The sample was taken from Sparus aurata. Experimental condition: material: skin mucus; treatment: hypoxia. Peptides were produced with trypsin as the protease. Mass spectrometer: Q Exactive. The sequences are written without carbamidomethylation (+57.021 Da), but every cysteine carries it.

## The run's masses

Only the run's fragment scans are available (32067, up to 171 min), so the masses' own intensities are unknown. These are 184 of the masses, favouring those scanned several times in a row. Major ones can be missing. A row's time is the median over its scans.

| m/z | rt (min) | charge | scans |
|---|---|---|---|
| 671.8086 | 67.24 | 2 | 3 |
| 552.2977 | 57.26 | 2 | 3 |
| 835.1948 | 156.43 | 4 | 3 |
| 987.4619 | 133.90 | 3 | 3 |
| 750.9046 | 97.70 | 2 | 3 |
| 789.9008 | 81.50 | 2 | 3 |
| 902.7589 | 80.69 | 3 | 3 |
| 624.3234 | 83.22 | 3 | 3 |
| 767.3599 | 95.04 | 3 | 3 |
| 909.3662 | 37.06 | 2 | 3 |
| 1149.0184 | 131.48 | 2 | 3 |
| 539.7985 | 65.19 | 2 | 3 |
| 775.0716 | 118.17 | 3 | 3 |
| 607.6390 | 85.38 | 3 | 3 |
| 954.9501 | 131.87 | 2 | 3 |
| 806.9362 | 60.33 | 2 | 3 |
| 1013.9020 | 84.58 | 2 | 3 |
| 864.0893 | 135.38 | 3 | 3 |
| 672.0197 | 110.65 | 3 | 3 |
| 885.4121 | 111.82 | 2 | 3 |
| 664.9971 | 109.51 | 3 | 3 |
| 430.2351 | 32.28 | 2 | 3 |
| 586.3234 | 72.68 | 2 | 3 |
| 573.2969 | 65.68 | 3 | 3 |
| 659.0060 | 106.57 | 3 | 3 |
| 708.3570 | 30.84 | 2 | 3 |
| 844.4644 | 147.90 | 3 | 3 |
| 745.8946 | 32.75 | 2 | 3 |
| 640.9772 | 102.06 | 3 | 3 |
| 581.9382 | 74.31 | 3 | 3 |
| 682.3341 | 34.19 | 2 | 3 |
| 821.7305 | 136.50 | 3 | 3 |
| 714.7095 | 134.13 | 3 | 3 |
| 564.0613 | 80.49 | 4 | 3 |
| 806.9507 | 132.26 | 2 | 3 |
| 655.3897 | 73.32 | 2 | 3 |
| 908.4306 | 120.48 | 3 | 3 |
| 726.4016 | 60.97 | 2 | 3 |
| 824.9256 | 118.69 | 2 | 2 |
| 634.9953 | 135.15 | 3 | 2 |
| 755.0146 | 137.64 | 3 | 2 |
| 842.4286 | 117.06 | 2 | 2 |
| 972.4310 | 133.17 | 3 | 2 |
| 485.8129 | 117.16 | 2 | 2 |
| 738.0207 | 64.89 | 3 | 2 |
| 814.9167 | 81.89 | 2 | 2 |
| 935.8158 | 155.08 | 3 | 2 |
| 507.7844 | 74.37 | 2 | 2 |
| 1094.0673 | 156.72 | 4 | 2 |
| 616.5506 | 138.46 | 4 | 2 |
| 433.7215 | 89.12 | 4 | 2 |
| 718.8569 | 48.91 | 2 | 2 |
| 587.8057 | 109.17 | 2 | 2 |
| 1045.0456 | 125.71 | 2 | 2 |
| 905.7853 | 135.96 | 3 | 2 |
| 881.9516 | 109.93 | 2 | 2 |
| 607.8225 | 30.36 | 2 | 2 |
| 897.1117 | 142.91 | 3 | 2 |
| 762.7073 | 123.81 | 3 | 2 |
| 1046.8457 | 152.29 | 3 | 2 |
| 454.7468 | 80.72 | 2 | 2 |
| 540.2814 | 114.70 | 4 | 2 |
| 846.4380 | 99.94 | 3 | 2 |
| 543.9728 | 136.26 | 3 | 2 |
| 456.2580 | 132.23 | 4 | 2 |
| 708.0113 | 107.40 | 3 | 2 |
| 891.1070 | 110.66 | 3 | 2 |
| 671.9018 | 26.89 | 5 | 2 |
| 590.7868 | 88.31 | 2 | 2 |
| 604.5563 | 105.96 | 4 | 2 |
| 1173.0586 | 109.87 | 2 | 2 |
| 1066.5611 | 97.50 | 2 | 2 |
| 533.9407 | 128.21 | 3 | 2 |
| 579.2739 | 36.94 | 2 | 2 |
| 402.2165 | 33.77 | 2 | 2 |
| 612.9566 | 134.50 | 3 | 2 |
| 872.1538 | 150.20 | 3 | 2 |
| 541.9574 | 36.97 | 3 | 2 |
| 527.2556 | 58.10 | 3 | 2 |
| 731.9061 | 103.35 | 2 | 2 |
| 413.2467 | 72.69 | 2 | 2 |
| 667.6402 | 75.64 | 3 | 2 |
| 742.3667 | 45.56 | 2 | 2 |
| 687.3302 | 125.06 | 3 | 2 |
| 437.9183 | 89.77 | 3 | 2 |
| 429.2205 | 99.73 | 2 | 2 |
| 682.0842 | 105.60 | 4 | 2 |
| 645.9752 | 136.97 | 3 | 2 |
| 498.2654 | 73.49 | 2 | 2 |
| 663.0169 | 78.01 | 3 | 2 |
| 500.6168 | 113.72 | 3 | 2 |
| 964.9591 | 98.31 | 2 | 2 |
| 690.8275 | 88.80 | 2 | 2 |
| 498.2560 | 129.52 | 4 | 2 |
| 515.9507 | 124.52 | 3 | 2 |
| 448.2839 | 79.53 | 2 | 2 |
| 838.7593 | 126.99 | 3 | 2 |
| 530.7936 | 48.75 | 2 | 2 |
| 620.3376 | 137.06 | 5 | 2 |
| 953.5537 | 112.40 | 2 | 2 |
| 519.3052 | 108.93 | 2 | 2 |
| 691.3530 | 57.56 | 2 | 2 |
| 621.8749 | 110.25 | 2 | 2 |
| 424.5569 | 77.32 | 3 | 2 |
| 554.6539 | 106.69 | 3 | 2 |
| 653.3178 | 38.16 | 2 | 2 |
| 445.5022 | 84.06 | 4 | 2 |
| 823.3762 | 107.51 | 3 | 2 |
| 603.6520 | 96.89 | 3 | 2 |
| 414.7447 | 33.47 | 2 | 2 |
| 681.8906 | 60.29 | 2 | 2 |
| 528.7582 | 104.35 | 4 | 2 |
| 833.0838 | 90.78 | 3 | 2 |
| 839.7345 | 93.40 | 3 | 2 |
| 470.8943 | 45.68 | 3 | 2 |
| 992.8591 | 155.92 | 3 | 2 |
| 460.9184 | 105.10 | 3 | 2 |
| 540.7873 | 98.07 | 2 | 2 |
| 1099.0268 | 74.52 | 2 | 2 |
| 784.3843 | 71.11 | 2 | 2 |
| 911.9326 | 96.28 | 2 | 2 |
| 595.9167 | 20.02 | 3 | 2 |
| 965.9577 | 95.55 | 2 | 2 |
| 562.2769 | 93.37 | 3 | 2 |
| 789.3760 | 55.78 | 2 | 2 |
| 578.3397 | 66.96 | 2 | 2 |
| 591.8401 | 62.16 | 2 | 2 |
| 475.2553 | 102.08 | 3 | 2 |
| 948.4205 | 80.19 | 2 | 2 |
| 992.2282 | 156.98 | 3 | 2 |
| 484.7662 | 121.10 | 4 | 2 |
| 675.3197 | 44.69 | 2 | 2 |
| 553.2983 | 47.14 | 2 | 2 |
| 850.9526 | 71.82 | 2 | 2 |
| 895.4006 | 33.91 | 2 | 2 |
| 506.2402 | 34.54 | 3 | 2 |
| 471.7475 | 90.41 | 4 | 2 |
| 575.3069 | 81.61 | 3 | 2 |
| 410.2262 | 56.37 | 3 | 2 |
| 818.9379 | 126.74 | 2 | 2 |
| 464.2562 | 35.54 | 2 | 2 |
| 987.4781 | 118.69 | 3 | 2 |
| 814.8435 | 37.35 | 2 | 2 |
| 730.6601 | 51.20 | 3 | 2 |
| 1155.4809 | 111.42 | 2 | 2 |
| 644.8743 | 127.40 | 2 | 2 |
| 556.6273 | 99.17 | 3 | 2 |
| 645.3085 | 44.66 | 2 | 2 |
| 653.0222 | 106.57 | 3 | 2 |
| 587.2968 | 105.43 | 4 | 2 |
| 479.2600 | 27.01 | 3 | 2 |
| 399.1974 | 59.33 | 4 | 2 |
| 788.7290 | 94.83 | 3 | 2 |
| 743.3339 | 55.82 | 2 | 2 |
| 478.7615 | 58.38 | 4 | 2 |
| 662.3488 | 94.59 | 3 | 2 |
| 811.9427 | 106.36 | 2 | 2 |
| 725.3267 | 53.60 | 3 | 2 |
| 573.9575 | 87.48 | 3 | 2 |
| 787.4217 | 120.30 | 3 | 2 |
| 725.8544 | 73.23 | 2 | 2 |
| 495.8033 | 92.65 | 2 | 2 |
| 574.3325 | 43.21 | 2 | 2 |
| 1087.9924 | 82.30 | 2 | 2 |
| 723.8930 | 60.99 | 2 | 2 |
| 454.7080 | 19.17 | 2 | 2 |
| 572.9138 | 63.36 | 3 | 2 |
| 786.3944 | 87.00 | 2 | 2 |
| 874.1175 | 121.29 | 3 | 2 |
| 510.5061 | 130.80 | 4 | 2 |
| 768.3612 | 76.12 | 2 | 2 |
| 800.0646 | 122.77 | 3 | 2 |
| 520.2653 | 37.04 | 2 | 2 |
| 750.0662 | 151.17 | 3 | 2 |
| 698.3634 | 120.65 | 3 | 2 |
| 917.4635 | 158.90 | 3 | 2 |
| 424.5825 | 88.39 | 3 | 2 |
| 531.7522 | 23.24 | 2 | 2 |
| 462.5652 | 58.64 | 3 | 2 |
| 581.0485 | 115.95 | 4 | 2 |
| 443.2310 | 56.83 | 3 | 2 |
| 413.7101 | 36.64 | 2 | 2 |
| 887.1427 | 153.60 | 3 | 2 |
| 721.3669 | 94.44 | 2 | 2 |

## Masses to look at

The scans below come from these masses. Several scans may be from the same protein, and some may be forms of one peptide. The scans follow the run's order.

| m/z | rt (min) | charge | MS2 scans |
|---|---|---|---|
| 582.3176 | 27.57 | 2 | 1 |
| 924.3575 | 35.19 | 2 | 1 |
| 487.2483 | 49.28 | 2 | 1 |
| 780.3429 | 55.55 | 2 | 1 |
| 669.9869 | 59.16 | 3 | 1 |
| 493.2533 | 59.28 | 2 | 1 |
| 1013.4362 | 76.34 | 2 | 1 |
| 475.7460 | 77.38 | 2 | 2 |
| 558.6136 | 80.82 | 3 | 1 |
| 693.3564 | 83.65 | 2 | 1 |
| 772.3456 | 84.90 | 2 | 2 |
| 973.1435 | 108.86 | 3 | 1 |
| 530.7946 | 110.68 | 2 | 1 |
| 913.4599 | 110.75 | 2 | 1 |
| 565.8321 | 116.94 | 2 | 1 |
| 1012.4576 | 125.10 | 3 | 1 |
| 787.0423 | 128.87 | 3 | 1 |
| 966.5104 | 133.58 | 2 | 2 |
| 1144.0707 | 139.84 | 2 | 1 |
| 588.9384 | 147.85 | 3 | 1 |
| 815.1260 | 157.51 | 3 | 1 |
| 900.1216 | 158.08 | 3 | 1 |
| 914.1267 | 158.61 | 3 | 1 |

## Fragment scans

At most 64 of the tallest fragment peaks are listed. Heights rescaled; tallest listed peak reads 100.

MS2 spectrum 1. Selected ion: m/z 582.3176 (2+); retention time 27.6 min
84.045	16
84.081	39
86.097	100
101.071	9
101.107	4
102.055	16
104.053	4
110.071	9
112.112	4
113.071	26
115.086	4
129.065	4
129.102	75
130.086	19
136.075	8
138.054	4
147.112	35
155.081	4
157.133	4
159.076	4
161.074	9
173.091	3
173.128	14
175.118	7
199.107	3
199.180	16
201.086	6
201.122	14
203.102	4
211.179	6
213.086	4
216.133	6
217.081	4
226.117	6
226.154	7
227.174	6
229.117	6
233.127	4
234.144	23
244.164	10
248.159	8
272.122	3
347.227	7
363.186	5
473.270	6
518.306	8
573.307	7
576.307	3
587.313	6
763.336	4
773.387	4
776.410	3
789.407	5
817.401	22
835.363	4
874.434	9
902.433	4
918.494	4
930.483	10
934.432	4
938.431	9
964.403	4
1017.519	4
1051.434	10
Potential peptides: {"RTSLETELSK": "high"}
From: Rho GTPase activating protein 45 (ARHGAP45, A0A671U2R3)
Assignments: 147.112: y1; 234.144: y2; 347.227: y3; 587.313: b5; 817.401: b7; 930.483: b8; 1017.519: b9; 129.102: y1-H2O; 130.086: y1-NH3; 216.133: y2-H2O; 789.407: a7; 573.307: p-H2O 2+; 84.045: immonium E-H2O; 84.081: immonium K-NH3; 86.097: immonium L/I; 101.107: immonium K; 102.055: immonium E

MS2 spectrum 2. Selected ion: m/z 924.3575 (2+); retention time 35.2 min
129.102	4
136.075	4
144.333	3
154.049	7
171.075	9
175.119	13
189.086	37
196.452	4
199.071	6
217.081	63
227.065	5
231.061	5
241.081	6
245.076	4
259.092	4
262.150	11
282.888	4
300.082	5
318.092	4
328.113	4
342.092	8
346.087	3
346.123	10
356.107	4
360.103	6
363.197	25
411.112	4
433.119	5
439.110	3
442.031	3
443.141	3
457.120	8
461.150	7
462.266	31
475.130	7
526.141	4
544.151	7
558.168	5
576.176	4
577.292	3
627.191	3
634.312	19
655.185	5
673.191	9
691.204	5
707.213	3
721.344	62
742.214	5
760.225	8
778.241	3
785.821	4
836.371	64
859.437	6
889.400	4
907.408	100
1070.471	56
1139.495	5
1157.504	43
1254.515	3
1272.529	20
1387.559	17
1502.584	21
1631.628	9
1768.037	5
Potential peptides: unknown

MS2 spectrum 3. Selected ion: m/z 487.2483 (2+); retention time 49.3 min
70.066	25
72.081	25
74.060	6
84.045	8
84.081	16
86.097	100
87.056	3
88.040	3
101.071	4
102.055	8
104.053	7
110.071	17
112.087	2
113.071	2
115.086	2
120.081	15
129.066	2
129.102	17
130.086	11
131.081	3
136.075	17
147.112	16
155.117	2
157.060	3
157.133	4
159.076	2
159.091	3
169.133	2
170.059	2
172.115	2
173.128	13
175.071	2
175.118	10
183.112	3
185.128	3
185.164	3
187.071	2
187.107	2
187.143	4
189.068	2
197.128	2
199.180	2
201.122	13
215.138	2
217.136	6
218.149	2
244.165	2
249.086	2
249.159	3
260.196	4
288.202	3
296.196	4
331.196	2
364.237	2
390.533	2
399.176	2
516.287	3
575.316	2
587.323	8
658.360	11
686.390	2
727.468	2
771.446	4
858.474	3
Potential peptides: {"DSLAATPNGK": "moderate"}
From: Homeobox-containing protein 1 (HMBOX1, A0A671XFW3), if the peptide is right
Assignments: 147.112: y1; 516.287: y5; 587.323: y6; 658.360: y7; 771.446: y8; 858.474: y9; 130.086: y1-NH3; 187.107: y2-NH3; 88.040: a1; 175.071: a2; 70.066: immonium P; 74.060: immonium T; 84.081: immonium K-NH3; 86.097: immonium L/I; 87.056: immonium N

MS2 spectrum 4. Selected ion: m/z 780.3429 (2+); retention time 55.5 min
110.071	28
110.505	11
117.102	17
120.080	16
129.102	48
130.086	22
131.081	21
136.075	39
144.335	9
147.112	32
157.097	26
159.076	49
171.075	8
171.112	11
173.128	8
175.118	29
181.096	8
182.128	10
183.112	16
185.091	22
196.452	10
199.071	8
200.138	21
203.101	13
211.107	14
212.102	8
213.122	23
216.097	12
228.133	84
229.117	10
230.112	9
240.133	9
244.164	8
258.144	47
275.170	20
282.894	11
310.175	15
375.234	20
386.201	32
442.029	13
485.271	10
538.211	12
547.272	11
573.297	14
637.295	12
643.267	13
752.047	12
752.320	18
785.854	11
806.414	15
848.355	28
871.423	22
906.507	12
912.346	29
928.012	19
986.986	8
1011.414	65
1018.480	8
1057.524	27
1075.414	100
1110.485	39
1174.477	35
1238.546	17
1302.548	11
Potential peptides: {"SAVQVYCDM(ox)DSLR": "very high"}
From: Microfibril-associated glycoprotein 4-like (LOC115579797, A0A671UI57)
Assignments: 175.118: y1; 375.234: y3; 637.295: y5; 752.320: y6; 912.346: y7; 1075.414: y8; 538.211: y8 2+; 1174.477: y9; 1302.548: y10; 159.076: b2; 258.144: b3; 386.201: b4; 485.271: b5; 573.297: y5-CH4SO; 848.355: y7-CH4SO; 1011.414: y8-CH4SO; 1110.485: y9-CH4SO; 1238.546: y10-CH4SO; 643.267: y10-NH3 2+; 240.133: b3-H2O; 131.081: a2; 136.075: immonium Y

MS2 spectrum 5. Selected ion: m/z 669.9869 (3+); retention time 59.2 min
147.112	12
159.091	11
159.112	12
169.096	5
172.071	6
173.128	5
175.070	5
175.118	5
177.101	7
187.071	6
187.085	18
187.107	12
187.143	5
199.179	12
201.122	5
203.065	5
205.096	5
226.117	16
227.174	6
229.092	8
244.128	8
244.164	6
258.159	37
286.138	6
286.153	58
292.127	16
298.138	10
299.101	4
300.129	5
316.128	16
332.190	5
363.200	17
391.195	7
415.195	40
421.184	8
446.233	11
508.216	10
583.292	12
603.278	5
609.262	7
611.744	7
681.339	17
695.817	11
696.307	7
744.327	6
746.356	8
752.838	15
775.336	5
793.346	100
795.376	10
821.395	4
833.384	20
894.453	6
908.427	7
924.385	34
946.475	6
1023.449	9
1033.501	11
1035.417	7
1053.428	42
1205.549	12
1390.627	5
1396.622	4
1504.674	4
Potential peptides: {"VSGFINGGAGDSLSYHNGQK": "very high"}
From: a variant or close relative of Microfibril-associated glycoprotein 4-like (LOC115579797, A0A671UI57)
Assignments: 147.112: y1; 332.190: y3; 446.233: y4; 583.292: y5; 746.356: y6; 833.384: y7; 946.475: y8; 1033.501: y9; 1205.549: y11; 603.278: y11 2+; 1390.627: y14; 695.817: y14 2+; 1504.674: y15; 752.838: y15 2+; 187.107: b2; 244.128: b3; 391.195: b4; 744.327: y15-NH3 2+; 169.096: b2-H2O; 226.117: b3-H2O; 159.112: a2; 363.200: a4; 229.092: int(NGG); 292.127: int(SGF); 300.129: int(NGQ)

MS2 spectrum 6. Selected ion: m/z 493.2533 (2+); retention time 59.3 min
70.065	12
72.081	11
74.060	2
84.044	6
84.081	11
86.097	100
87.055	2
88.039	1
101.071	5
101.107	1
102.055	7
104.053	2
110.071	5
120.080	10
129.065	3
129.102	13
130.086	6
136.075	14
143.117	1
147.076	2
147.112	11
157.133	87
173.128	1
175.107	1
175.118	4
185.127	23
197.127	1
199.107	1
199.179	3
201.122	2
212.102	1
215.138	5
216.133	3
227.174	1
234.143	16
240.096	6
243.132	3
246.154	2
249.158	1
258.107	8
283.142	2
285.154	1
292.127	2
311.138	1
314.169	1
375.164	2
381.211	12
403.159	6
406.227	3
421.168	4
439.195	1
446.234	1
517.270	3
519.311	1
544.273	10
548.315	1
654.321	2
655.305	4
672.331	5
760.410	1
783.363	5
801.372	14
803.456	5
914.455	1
Potential peptides: {"ALEQYFSK": "very high"}
From: RNA binding motif protein X-linked (rbmx, A0A671UZJ1)
Assignments: 147.112: y1; 234.143: y2; 381.211: y3; 544.273: y4; 672.331: y5; 801.372: y6; 914.455: y7; 185.127: b2; 314.169: b3; 129.102: y1-H2O; 130.086: y1-NH3; 216.133: y2-H2O; 654.321: y5-H2O; 655.305: y5-NH3; 783.363: y6-H2O; 157.133: a2; 215.138: int(LE-CO); 240.096: int(EQ-H2O); 243.132: int(LE); 258.107: int(EQ); 283.142: int(YF-CO); 292.127: int(QY); 311.138: int(YF); 403.159: int(EQY-H2O); 421.168: int(EQY); 439.195: int(QYF); 84.044: immonium E-H2O; 84.081: immonium K-NH3; 86.097: immonium L/I; 101.071: immonium Q; 101.107: immonium K; 102.055: immonium E; 120.080: immonium F; 136.075: immonium Y

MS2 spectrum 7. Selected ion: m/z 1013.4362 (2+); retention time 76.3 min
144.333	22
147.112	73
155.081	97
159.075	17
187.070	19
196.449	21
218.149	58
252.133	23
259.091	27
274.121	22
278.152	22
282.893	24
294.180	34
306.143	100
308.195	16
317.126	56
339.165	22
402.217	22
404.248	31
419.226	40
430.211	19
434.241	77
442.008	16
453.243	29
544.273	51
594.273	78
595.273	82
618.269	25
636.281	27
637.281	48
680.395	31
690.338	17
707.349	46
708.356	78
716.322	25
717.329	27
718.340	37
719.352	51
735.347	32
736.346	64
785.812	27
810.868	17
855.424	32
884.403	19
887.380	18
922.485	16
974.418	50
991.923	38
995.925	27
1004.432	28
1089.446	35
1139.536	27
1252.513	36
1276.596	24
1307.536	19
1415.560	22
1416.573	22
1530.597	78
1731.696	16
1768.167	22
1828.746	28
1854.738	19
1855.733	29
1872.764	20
Potential peptides: {"GPPSRDYYDSGNGDSYFK at M+1": "very high"}
From: RNA binding motif protein X-linked (rbmx, A0A671UZJ1)
Assignments: 147.112: y1; 294.180: y2; 544.273: y4; 716.322: y6; 887.380: y8; 974.418: y9; 1089.446: y10; 1252.513: y11; 1415.560: y12; 1530.597: y13; 155.081: b2; 252.133: b3; 339.165: b4; 717.329: y6 isotope; 1416.573: y12 isotope

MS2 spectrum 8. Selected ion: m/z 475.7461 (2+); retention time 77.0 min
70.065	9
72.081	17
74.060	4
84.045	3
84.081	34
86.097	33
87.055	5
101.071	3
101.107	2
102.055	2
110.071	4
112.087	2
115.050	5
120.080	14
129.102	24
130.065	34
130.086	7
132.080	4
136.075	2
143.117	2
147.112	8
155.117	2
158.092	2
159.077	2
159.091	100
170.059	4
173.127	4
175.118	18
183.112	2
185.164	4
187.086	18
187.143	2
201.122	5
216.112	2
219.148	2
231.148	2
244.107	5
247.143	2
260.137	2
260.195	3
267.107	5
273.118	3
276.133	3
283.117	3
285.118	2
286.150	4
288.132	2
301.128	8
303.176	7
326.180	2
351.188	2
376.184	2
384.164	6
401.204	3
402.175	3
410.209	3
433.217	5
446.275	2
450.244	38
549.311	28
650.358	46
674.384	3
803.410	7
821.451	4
Potential peptides: {"GGWTVFQR": "very high"}
From: Microfibril-associated glycoprotein 4-like (LOC115579797, A0A671UI57)
Assignments: 175.118: y1; 303.176: y2; 450.244: y3; 549.311: y4; 650.358: y5; 115.050: b2; 301.128: b3; 402.175: b4; 158.092: y1-NH3; 286.150: y2-NH3; 433.217: y3-NH3; 410.209: y6-NH3 2+; 283.117: b3-H2O; 384.164: b4-H2O; 87.055: a2; 173.127: int(TV-CO); 183.112: int(TV-H2O); 201.122: int(TV); 216.112: int(GW-CO); 219.148: int(VF-CO); 244.107: int(GW); 247.143: int(VF); 260.137: int(WT-CO); 276.133: int(FQ); 288.132: int(WT); 72.081: immonium V; 74.060: immonium T; 84.045: immonium Q-NH3; 101.071: immonium Q; 112.087: immonium R-NH3; 120.080: immonium F; 159.091: immonium W

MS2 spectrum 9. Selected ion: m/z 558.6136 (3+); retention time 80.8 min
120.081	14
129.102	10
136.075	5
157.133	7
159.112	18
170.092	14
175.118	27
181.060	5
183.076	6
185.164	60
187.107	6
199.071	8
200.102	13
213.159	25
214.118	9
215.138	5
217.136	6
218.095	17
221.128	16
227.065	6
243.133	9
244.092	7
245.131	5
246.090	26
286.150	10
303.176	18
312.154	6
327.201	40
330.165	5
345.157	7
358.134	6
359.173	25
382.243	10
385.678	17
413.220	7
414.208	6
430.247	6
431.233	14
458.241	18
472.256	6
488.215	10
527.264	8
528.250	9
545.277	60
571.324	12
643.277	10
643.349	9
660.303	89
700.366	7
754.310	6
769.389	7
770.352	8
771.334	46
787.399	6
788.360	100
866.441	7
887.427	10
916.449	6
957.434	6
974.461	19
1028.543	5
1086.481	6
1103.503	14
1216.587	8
Potential peptides: {"LVNMLESVQDNQQR": "very high"}
From: Caveolae associated protein 2a (CAVIN2, A0A671W2Q9)
Assignments: 175.118: y1; 303.176: y2; 431.233: y3; 545.277: y4; 660.303: y5; 788.360: y6; 887.427: y7; 974.461: y8; 1103.503: y9; 1216.587: y10; 213.159: b2; 327.201: b3; 458.241: b4; 571.324: b5; 700.366: b6; 787.399: b7; 286.150: y2-NH3; 413.220: y3-H2O; 414.208: y3-NH3; 527.264: y4-H2O; 528.250: y4-NH3; 643.277: y5-NH3; 770.352: y6-H2O; 771.334: y6-NH3; 385.678: y6-H2O 2+; 957.434: y8-NH3; 1086.481: y9-NH3; 769.389: b7-H2O; 185.164: a2; 430.247: a4; 159.112: int(SV-CO); 187.107: int(SV); 214.118: int(VN); 215.138: int(LE-CO); 217.136: int(ML-CO); 218.095: int(NM-CO); 243.133: int(LE); 244.092: int(QD); 245.131: int(ML); 246.090: int(NM); 312.154: int(LES-H2O); 330.165: int(LES); 345.157: int(VNM); 358.134: int(QDN); 359.173: int(NML); 488.215: int(NMLE)

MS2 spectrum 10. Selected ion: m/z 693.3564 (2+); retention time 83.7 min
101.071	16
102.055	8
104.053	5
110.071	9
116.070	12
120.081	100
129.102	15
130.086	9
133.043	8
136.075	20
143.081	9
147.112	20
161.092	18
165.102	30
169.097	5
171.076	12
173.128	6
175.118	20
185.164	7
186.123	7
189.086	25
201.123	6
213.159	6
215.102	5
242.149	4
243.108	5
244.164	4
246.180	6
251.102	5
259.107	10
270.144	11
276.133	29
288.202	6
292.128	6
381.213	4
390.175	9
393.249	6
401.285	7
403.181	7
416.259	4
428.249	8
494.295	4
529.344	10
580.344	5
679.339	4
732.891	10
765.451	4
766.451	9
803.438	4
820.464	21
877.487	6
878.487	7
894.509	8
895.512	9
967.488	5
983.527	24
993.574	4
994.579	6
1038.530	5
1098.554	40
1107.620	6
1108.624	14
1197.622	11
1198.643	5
Potential peptides: {"STVDYQYQLLR": "very high"}
From: poly(A)-specific ribonuclease (CNOT8, A0A671TTC9)
Assignments: 175.118: y1; 288.202: y2; 401.285: y3; 529.344: y4; 820.464: y6; 983.527: y7; 1098.554: y8; 1197.622: y9; 189.086: b2; 403.181: b4; 803.438: y6-NH3; 171.076: b2-H2O; 270.144: b3-H2O; 161.092: a2; 101.071: immonium Q; 136.075: immonium Y

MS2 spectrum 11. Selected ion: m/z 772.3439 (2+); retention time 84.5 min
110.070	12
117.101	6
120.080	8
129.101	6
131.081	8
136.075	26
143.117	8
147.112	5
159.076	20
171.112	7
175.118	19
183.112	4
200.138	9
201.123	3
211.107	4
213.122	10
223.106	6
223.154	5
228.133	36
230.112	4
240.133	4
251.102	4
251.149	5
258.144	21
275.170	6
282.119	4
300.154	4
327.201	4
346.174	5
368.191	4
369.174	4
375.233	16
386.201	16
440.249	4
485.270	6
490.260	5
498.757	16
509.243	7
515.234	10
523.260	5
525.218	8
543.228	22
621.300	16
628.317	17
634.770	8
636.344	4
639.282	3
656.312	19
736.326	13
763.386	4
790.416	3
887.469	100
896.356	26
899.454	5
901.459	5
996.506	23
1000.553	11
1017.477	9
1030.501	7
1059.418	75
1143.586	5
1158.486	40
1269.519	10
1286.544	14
Relative to scan 4, this peptide measures about 16.00 Da lighter. Recurring here: that scan's b2, b3, b4, b5, y1 and y3. Moved by the same mass: that scan's y5 to 621.300, y6 to 736.326, y7 to 896.356, y8 to 1059.418, y9 to 1158.486.
Potential peptides: {"SAVQVYCDMDSLR": "very high"}
From: Microfibril-associated glycoprotein 4-like (LOC115579797, A0A671UI57)
Assignments: 175.118: y1; 375.233: y3; 490.260: y4; 621.300: y5; 736.326: y6; 896.356: y7; 1059.418: y8; 1158.486: y9; 1286.544: y10; 159.076: b2; 258.144: b3; 386.201: b4; 485.270: b5; 1269.519: y10-NH3; 634.770: y10-H2O 2+; 240.133: b3-H2O; 368.191: b4-H2O; 369.174: b4-NH3; 131.081: a2; 143.117: int(AV-CO); 171.112: int(AV); 183.112: int(SL-H2O); 200.138: int(VQ-CO); 201.123: int(SL); 228.133: int(VQ); 327.201: int(VQV); 136.075: immonium Y
Probably co-isolated: FNGSHIPGSPFQVR, charge 2, m/z 771.89; its peaks: 543.228: b5; 656.312: b6; 790.416: y7; 887.469: y8; 1000.553: y9

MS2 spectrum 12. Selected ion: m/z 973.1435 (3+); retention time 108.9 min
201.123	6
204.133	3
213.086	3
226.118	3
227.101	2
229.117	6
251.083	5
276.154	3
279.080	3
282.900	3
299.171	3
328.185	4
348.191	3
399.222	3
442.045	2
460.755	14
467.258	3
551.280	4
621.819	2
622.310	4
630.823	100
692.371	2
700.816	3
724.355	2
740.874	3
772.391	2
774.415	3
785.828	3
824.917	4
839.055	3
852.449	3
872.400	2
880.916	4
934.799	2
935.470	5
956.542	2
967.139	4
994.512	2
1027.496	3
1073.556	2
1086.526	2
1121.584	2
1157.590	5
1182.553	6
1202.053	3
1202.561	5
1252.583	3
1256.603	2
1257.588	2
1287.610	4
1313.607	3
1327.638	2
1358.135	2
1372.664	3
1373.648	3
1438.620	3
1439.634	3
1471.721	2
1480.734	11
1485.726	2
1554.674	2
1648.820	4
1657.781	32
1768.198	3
Potential peptides: {"DLVAVMSAVRDGQEADPQDNNRVVYR": "high"}
From: Leukotriene A(4) hydrolase (LTA4H, A0A671UCF5)
Assignments: 460.755: y7 2+; 630.823: y10 2+; 880.916: y15 2+; 934.799: y25 3+; 229.117: b2; 328.185: b3; 399.222: b4; 1157.590: b11; 1471.721: b14; 1657.781: b16; 621.819: y10-H2O 2+; 622.310: y10-NH3 2+; 872.400: y15-NH3 2+; 1202.053: y21-NH3 2+; 1182.553: b22-H2O 2+; 201.123: a2; 967.139: p-H2O 3+; 213.086: int(DP); 226.118: int(PQ); 1202.561: y21-NH3 2+ isotope

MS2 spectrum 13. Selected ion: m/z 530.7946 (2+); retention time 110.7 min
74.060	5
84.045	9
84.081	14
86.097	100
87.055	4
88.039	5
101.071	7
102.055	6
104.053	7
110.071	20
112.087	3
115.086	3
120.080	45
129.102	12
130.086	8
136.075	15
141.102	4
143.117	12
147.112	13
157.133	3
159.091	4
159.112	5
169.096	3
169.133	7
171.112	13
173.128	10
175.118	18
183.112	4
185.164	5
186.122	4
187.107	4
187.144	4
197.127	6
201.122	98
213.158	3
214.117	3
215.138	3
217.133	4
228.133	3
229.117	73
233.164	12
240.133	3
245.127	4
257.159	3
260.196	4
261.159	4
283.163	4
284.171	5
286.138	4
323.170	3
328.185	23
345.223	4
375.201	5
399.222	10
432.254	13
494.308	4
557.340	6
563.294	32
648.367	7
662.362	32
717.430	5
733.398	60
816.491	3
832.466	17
Relative to scan 12, this peptide measures about 1856.83 Da lighter. The peaks in common include that scan's b2, b3 and b4.
Potential peptides: {"DLVAVMSAVR": "very high"}
From: Leukotriene A(4) hydrolase (LTA4H, A0A671UCF5)
Assignments: 175.118: y1; 345.223: y3; 432.254: y4; 563.294: y5; 662.362: y6; 733.398: y7; 832.466: y8; 229.117: b2; 328.185: b3; 399.222: b4; 257.159: y2-NH3; 323.170: y6-NH3 2+; 88.039: a1; 201.122: a2; 143.117: int(VA-CO); 171.112: int(VA); 185.164: int(LV-CO); 213.158: int(LV); 86.097: immonium L/I; 104.053: immonium M; 112.087: immonium R-NH3

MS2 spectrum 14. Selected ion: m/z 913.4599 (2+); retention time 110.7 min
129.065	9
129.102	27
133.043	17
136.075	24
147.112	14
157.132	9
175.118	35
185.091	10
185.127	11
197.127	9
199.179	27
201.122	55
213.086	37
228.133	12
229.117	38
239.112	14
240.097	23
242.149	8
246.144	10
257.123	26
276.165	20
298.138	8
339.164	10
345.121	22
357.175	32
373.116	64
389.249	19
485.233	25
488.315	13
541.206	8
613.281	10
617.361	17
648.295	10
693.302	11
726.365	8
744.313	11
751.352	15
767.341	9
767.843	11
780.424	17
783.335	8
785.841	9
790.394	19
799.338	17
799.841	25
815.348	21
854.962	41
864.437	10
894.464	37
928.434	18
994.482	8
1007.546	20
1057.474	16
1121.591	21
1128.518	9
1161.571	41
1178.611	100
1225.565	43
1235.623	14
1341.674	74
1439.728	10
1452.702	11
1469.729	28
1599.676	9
Potential peptides: {"DLQQYGNLNYEVITR": "very high"}
From: Lymphocyte antigen 75 (LY75, A0A671XYD7)
Assignments: 175.118: y1; 276.165: y2; 389.249: y3; 488.315: y4; 617.361: y5; 780.424: y6; 894.464: y7; 1007.546: y8; 1121.591: y9; 1178.611: y10; 1341.674: y11; 1469.729: y12; 229.117: b2; 357.175: b3; 485.233: b4; 648.295: b5; 1452.702: y12-NH3; 726.365: y12-H2O 2+; 790.394: y13-H2O 2+; 339.164: b3-H2O; 201.122: a2; 228.133: int(NL); 242.149: int(LQ); 257.123: int(QQ); 136.075: immonium Y
Probably co-isolated: LIPDCPAELAMM(ox)YQR, charge 2, m/z 912.42; its peaks: 744.313: y5; 815.348: y6; 928.434: y7; 1057.474: y8; 1128.518: y9; 1225.565: y10

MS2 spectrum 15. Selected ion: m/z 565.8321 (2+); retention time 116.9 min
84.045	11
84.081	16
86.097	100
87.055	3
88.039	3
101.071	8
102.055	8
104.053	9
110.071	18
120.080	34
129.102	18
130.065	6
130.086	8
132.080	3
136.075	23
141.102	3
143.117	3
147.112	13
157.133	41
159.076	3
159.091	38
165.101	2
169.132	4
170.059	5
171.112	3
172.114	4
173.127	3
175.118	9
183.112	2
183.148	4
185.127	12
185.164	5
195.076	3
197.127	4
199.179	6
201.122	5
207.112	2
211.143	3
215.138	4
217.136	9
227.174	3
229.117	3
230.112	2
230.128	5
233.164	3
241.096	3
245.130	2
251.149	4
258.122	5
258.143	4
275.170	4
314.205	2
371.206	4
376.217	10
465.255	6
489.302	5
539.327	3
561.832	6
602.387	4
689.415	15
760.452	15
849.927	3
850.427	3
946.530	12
Potential peptides: {"AIWASLLTQK": "very high"}
From: UDP-glucose ceramide glucosyltransferase-like 1 (UGGT2, A0A671W0D9)
Assignments: 147.112: y1; 275.170: y2; 376.217: y3; 489.302: y4; 602.387: y5; 689.415: y6; 760.452: y7; 946.530: y8; 185.127: b2; 371.206: b3; 129.102: y1-H2O; 130.086: y1-NH3; 258.143: y2-NH3; 465.255: y8-NH3 2+; 157.133: a2; 159.076: int(AS); 173.127: int(SL-CO); 183.112: int(SL-H2O); 197.127: int(LT-H2O); 199.179: int(LL-CO); 201.122: int(SL); 215.138: int(LT); 227.174: int(LL); 230.112: int(TQ); 230.128: int(WA-CO); 258.122: int(WA); 314.205: int(SLL); 84.045: immonium Q-NH3; 84.081: immonium K-NH3; 86.097: immonium L/I; 101.071: immonium Q; 159.091: immonium W

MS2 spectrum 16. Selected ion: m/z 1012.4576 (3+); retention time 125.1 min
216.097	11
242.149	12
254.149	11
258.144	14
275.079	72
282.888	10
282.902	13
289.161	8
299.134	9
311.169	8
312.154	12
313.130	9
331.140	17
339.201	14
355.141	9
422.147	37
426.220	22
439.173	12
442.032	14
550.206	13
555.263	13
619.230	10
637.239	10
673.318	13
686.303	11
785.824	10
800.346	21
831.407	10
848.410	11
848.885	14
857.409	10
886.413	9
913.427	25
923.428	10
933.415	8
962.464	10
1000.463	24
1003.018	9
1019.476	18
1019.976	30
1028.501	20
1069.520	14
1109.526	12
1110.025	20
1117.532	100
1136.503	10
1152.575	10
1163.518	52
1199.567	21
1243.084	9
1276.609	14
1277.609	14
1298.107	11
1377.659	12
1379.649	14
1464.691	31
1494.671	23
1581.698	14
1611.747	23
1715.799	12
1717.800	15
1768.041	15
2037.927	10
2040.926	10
Potential peptides: no reliable match

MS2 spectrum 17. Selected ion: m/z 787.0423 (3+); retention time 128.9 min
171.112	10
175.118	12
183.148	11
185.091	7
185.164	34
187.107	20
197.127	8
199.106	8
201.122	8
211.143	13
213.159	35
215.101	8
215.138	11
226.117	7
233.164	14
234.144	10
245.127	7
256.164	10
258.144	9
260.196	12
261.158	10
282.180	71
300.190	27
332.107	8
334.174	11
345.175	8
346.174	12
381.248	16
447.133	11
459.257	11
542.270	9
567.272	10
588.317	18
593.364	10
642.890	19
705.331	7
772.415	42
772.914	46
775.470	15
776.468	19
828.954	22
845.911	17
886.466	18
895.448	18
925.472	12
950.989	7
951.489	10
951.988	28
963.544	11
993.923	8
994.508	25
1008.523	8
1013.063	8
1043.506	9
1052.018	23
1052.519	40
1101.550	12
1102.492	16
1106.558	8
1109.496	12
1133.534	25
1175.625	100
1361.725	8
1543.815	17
Potential peptides: {"SVFAHYTSFSVGGECHGYLLK": "high"}
From: Microfibril-associated glycoprotein 4-like (LOC115579797, A0A671UI57)
Assignments: 260.196: y2; 593.364: y5; 1133.534: y10; 567.272: y10 2+; 187.107: b2; 334.174: b3; 542.270: b5; 705.331: b6; 993.923: b18 2+; 1109.496: b10-H2O
Probably co-isolated: VLSVPDSTPFTAVLK, charge 2, m/z 787.45; its peaks: 213.159: b2; 300.190: b3; 775.470: y7; 963.544: y9; 1175.625: y11; 1361.725: y13

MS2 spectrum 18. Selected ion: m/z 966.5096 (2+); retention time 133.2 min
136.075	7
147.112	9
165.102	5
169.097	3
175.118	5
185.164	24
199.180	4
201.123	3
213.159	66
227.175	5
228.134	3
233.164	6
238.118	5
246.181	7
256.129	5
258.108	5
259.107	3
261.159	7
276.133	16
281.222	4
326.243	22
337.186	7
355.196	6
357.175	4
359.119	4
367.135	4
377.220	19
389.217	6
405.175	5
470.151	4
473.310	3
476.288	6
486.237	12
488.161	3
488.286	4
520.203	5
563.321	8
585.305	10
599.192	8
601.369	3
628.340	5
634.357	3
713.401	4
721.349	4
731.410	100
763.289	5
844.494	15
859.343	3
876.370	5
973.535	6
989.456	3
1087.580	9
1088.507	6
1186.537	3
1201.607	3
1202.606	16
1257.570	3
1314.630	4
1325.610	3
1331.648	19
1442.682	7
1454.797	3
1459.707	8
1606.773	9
Potential peptides: {"VLIFQEDNEIPASVMVK": "very high"}
From: Caveolae associated protein 2a (CAVIN2, A0A671W2Q9)
Assignments: 147.112: y1; 246.181: y2; 377.220: y3; 476.288: y4; 563.321: y5; 634.357: y6; 731.410: y7; 844.494: y8; 973.535: y9; 1087.580: y10; 1202.606: y11; 1331.648: y12; 1459.707: y13; 1606.773: y14; 213.159: b2; 326.243: b3; 473.310: b4; 601.369: b5; 1201.607: b10; 713.401: y7-H2O; 1314.630: y12-NH3; 1442.682: y13-NH3; 721.349: y13-H2O 2+; 185.164: a2; 169.097: int(PA); 199.180: int(LI-CO); 227.175: int(LI); 233.164: int(IF-CO); 238.118: int(PAS-H2O); 256.129: int(PAS); 258.108: int(QE); 261.159: int(IF); 276.133: int(FQ); 355.196: int(PASV); 357.175: int(NEI); 359.119: int(EDN); 389.217: int(IFQ); 405.175: int(FQE); 486.237: int(PASVM); 488.161: int(EDNE); 520.203: int(FQED); 585.305: int(PASVMV)

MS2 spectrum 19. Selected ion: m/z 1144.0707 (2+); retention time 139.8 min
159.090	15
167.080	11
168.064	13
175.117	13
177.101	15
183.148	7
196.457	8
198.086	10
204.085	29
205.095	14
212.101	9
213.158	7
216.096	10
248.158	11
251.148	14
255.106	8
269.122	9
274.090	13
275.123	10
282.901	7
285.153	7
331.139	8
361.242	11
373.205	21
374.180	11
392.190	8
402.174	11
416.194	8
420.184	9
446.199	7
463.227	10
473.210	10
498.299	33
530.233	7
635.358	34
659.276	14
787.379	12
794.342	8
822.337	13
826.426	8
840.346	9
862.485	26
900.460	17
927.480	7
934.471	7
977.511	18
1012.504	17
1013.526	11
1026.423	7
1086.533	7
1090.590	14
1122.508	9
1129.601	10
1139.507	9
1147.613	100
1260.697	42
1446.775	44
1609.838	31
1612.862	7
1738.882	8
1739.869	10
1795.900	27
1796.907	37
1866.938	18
Potential peptides: {"GFGSAAGEYWLGLDNIHHLTK at M+1": "very high"}
From: Microfibril-associated glycoprotein 4-like (LOC115579797, A0A671UI57)
Assignments: 248.158: y2; 361.242: y3; 498.299: y4; 635.358: y5; 862.485: y7; 977.511: y8; 1090.590: y9; 1147.613: y10; 1260.697: y11; 1446.775: y12; 1609.838: y13; 1738.882: y14; 1795.900: y15; 1866.938: y16; 205.095: b2; 420.184: b5; 840.346: b9; 1026.423: b10; 1139.507: b11; 1129.601: y10-H2O; 331.139: b4-H2O; 402.174: b5-H2O; 473.210: b6-H2O; 530.233: b7-H2O; 659.276: b8-H2O; 822.337: b9-H2O; 177.101: a2; 392.190: a5; 198.086: int(GSA-H2O); 216.096: int(GSA); 251.148: int(IH); 275.123: int(HH); 463.227: int(YWL); 159.090: immonium W; 1796.907: y15 isotope

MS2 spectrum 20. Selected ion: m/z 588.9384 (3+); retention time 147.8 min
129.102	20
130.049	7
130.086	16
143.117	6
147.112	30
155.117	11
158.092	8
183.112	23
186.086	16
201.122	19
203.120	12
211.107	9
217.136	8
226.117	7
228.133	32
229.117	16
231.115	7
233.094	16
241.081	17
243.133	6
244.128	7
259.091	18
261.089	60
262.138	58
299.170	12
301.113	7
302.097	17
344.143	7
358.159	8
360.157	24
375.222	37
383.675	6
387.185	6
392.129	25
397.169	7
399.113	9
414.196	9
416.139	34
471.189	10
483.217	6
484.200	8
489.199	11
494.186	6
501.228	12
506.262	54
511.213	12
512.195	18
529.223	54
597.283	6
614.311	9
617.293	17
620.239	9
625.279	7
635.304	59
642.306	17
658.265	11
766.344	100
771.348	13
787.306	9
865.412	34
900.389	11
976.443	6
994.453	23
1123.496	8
Potential peptides: {"INADDIEEVMEMLDK": "very high"}
From: Protein S100-A5-like (s100w, A0A671WB74)
Assignments: 147.112: y1; 262.138: y2; 375.222: y3; 506.262: y4; 635.304: y5; 766.344: y6; 383.675: y6 2+; 865.412: y7; 994.453: y8; 1123.496: y9; 228.133: b2; 299.170: b3; 414.196: b4; 529.223: b5; 642.306: b6; 771.348: b7; 900.389: b8; 129.102: y1-H2O; 130.086: y1-NH3; 244.128: y2-H2O; 617.293: y5-H2O; 976.443: y8-H2O; 211.107: b2-NH3; 397.169: b4-NH3; 511.213: b5-H2O; 512.195: b5-NH3; 625.279: b6-NH3; 501.228: a5; 614.311: a6; 158.092: int(NA-CO); 186.086: int(NA); 201.122: int(DI-CO); 203.120: int(VM-CO); 229.117: int(DI); 231.115: int(VM); 233.094: int(ME-CO); 241.081: int(EE-H2O); 243.133: int(IE); 259.091: int(EE); 261.089: int(ME); 301.113: int(NAD); 302.097: int(ADD); 344.143: int(DDI); 358.159: int(DIE); 360.157: int(EVM); 392.129: int(MEM); 416.139: int(NADD); 489.199: int(EEVM)

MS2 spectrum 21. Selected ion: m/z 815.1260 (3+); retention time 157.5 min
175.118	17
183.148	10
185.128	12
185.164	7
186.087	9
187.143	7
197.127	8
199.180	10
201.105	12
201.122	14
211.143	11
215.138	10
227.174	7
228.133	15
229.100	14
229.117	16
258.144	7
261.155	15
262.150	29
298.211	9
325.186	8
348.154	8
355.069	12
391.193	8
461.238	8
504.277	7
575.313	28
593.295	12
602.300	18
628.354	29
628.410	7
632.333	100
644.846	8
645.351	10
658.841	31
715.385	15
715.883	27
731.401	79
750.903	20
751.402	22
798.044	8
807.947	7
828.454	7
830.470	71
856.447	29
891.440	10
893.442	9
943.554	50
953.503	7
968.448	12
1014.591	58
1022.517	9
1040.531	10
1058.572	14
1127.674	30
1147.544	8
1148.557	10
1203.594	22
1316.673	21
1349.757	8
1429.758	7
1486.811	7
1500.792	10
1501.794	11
Potential peptides: {"FRQPVPMPSYLIAIVVGALESR": "very high"}
From: Leukotriene A(4) hydrolase (LTA4H, A0A671UCF5)
Assignments: 175.118: y1; 262.150: y2; 391.193: y3; 504.277: y4; 575.313: y5; 632.333: y6; 731.401: y7; 830.470: y8; 943.554: y9; 1014.591: y10; 1127.674: y11; 628.354: b5; 856.447: b7; 953.503: b8; 1040.531: b9; 1203.594: b10; 602.300: b10 2+; 1316.673: b11; 658.841: b11 2+; 1429.758: b12; 715.385: b12 2+; 1500.792: b13; 750.903: b13 2+; 1022.517: b9-H2O; 593.295: b10-H2O 2+; 828.454: a7; 185.128: int(IA); 197.127: int(PV); 199.180: int(LI-CO); 201.105: int(PM-CO); 227.174: int(LI); 228.133: int(VGA); 229.100: int(PM); 298.211: int(LIA); 325.186: int(QPV); 348.154: int(PSY); 461.238: int(PSYL); 715.883: b12 2+ isotope; 751.402: b13 2+ isotope; 1501.794: b13 isotope

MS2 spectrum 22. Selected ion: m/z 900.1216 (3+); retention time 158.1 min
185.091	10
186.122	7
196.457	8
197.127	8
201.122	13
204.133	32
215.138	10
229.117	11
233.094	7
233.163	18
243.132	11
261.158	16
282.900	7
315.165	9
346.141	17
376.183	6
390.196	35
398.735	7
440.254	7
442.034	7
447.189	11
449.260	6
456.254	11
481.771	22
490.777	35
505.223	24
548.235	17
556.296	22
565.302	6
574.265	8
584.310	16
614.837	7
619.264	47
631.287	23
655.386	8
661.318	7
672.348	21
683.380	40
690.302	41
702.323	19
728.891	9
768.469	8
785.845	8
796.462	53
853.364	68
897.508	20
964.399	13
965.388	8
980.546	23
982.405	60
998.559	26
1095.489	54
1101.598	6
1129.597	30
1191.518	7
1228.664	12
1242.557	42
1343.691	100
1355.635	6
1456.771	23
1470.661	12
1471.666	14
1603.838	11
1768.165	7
Potential peptides: {"ARLDQVITTMVDIFLEYANDGEGK": "very high"}
From: Protein S100-A5-like (s100w, A0A671WB74)
Assignments: 204.133: y2; 390.196: y4; 505.223: y5; 619.264: y6; 690.302: y7; 853.364: y8; 982.405: y9; 1095.489: y10; 1242.557: y11; 1355.635: y12; 1470.661: y13; 456.254: b4; 584.310: b5; 683.380: b6; 796.462: b7; 398.735: b7 2+; 897.508: b8; 449.260: b8 2+; 998.559: b9; 1129.597: b10; 565.302: b10 2+; 1228.664: b11; 614.837: b11 2+; 1343.691: b12; 672.348: b12 2+; 1456.771: b13; 728.891: b13 2+; 1603.838: b14; 186.122: y2-H2O; 315.165: y3-H2O; 964.399: y9-H2O; 440.254: b8-H2O 2+; 980.546: b9-H2O; 490.777: b9-H2O 2+; 556.296: b10-H2O 2+; 655.386: a6; 768.469: a7; 1101.598: a10; 197.127: int(IT-H2O); 201.122: int(LD-CO); 215.138: int(IT); 229.117: int(LD); 233.094: int(TM); 233.163: int(IF-CO); 243.132: int(LE); 261.158: int(IF); 346.141: int(MVD); 376.183: int(DIF); 447.189: int(TMVD); 1471.666: y13 isotope

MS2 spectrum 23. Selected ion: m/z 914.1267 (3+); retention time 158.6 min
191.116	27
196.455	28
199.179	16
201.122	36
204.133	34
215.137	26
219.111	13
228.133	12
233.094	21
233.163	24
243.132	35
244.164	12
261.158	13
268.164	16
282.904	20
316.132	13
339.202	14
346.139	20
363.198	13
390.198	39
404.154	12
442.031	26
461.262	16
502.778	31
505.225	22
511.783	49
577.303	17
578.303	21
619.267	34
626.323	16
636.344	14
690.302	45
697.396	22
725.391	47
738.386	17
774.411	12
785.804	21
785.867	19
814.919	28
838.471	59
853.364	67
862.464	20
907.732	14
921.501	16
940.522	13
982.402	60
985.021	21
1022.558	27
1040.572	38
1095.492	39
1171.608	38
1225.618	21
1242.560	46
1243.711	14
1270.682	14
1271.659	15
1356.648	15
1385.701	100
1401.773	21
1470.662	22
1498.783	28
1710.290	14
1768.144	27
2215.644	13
Relative to scan 22, this peptide measures about 42.02 Da heavier. Recurring here: that scan's y5, y6, y7, y8, y9, y10, y11 and y13. Moved by the same mass: that scan's b5 to 626.323, b6 to 725.391, b7 to 838.471, b9 to 1040.572, b10 to 1171.608.
Potential peptides: {"(ac)-ARLDQVITTMVDIFLEYANDGEGK": "high"}
From: Protein S100-A5-like (s100w, A0A671WB74)
Assignments: 204.133: y2; 390.198: y4; 505.225: y5; 619.267: y6; 690.302: y7; 853.364: y8; 982.402: y9; 1095.492: y10; 1242.560: y11; 1470.662: y13; 626.323: b5; 725.391: b6; 363.198: b6 2+; 838.471: b7; 1040.572: b9; 1171.608: b10; 1270.682: b11; 1385.701: b12; 1498.783: b13; 921.501: b8-H2O; 461.262: b8-H2O 2+; 1022.558: b9-H2O; 511.783: b9-H2O 2+; 577.303: b10-H2O 2+; 814.919: b14-NH3 2+; 697.396: a6; 215.137: int(IT); 228.133: int(QV); 233.094: int(TM); 233.163: int(IF-CO); 243.132: int(LE); 261.158: int(IF); 346.139: int(MVD)

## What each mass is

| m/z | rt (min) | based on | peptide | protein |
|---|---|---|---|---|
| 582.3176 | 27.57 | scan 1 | RTSLETELSK | ARHGAP45 |
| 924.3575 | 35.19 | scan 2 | no label | - |
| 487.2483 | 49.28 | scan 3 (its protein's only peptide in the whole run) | DSLAATPNGK (uncertain) | HMBOX1, if the peptide is right (rests on one peptide) |
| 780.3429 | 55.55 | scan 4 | SAVQVYCDM(ox)DSLR | Microfibril-associated glycoprotein 4-like (A0A671UI57) |
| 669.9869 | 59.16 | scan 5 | VSGFINGGAGDSLSYHNGQK | a variant or close relative of Microfibril-associated glycoprotein 4-like (A0A671UI57) |
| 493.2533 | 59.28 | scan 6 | ALEQYFSK | rbmx |
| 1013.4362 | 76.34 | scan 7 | GPPSRDYYDSGNGDSYFK at M+1 | rbmx |
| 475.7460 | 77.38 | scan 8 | GGWTVFQR | Microfibril-associated glycoprotein 4-like (A0A671UI57) |
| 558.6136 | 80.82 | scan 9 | LVNMLESVQDNQQR | CAVIN2 |
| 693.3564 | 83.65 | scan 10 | STVDYQYQLLR | CNOT8 |
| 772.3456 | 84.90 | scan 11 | SAVQVYCDMDSLR | Microfibril-associated glycoprotein 4-like (A0A671UI57) |
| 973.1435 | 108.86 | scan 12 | DLVAVMSAVRDGQEADPQDNNRVVYR | LTA4H |
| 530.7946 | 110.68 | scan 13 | DLVAVMSAVR | LTA4H |
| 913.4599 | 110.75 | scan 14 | DLQQYGNLNYEVITR | LY75 |
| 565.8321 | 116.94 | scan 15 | AIWASLLTQK | UGGT2 |
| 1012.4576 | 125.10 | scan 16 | no label | - |
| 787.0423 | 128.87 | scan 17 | SVFAHYTSFSVGGECHGYLLK | Microfibril-associated glycoprotein 4-like (A0A671UI57) |
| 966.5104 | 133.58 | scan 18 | VLIFQEDNEIPASVMVK | CAVIN2 |
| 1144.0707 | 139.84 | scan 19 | GFGSAAGEYWLGLDNIHHLTK at M+1 | Microfibril-associated glycoprotein 4-like (A0A671UI57) |
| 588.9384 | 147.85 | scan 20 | INADDIEEVMEMLDK | s100w |
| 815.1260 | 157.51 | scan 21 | FRQPVPMPSYLIAIVVGALESR | LTA4H |
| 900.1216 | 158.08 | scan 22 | ARLDQVITTMVDIFLEYANDGEGK | s100w |
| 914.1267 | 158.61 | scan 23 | (ac)-ARLDQVITTMVDIFLEYANDGEGK | s100w |

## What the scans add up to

- Scans 4, 5, 8, 11, 17 and 19: 5 peptides of Microfibril-associated glycoprotein 4-like (LOC115579797, A0A671UI57) or of its close relatives.
- Scans 6 and 7: 2 peptides of RNA binding motif protein X-linked (rbmx, A0A671UZJ1). These scans cover residues 23-30 and 123-140 of its 392 residues.
- Scans 9 and 18: 2 peptides of Caveolae associated protein 2a (CAVIN2, A0A671W2Q9). These scans cover residues 90-103 and 182-198 of its 503 residues.
- Scans 12, 13 and 21: 3 peptides of Leukotriene A(4) hydrolase (LTA4H, A0A671UCF5). These scans cover residues 163-210 of its 875 residues.
- Scans 20, 22 and 23: 2 peptides of Protein S100-A5-like (s100w, A0A671WB74). These scans cover residues 2-25 and 51-65 of its 110 residues.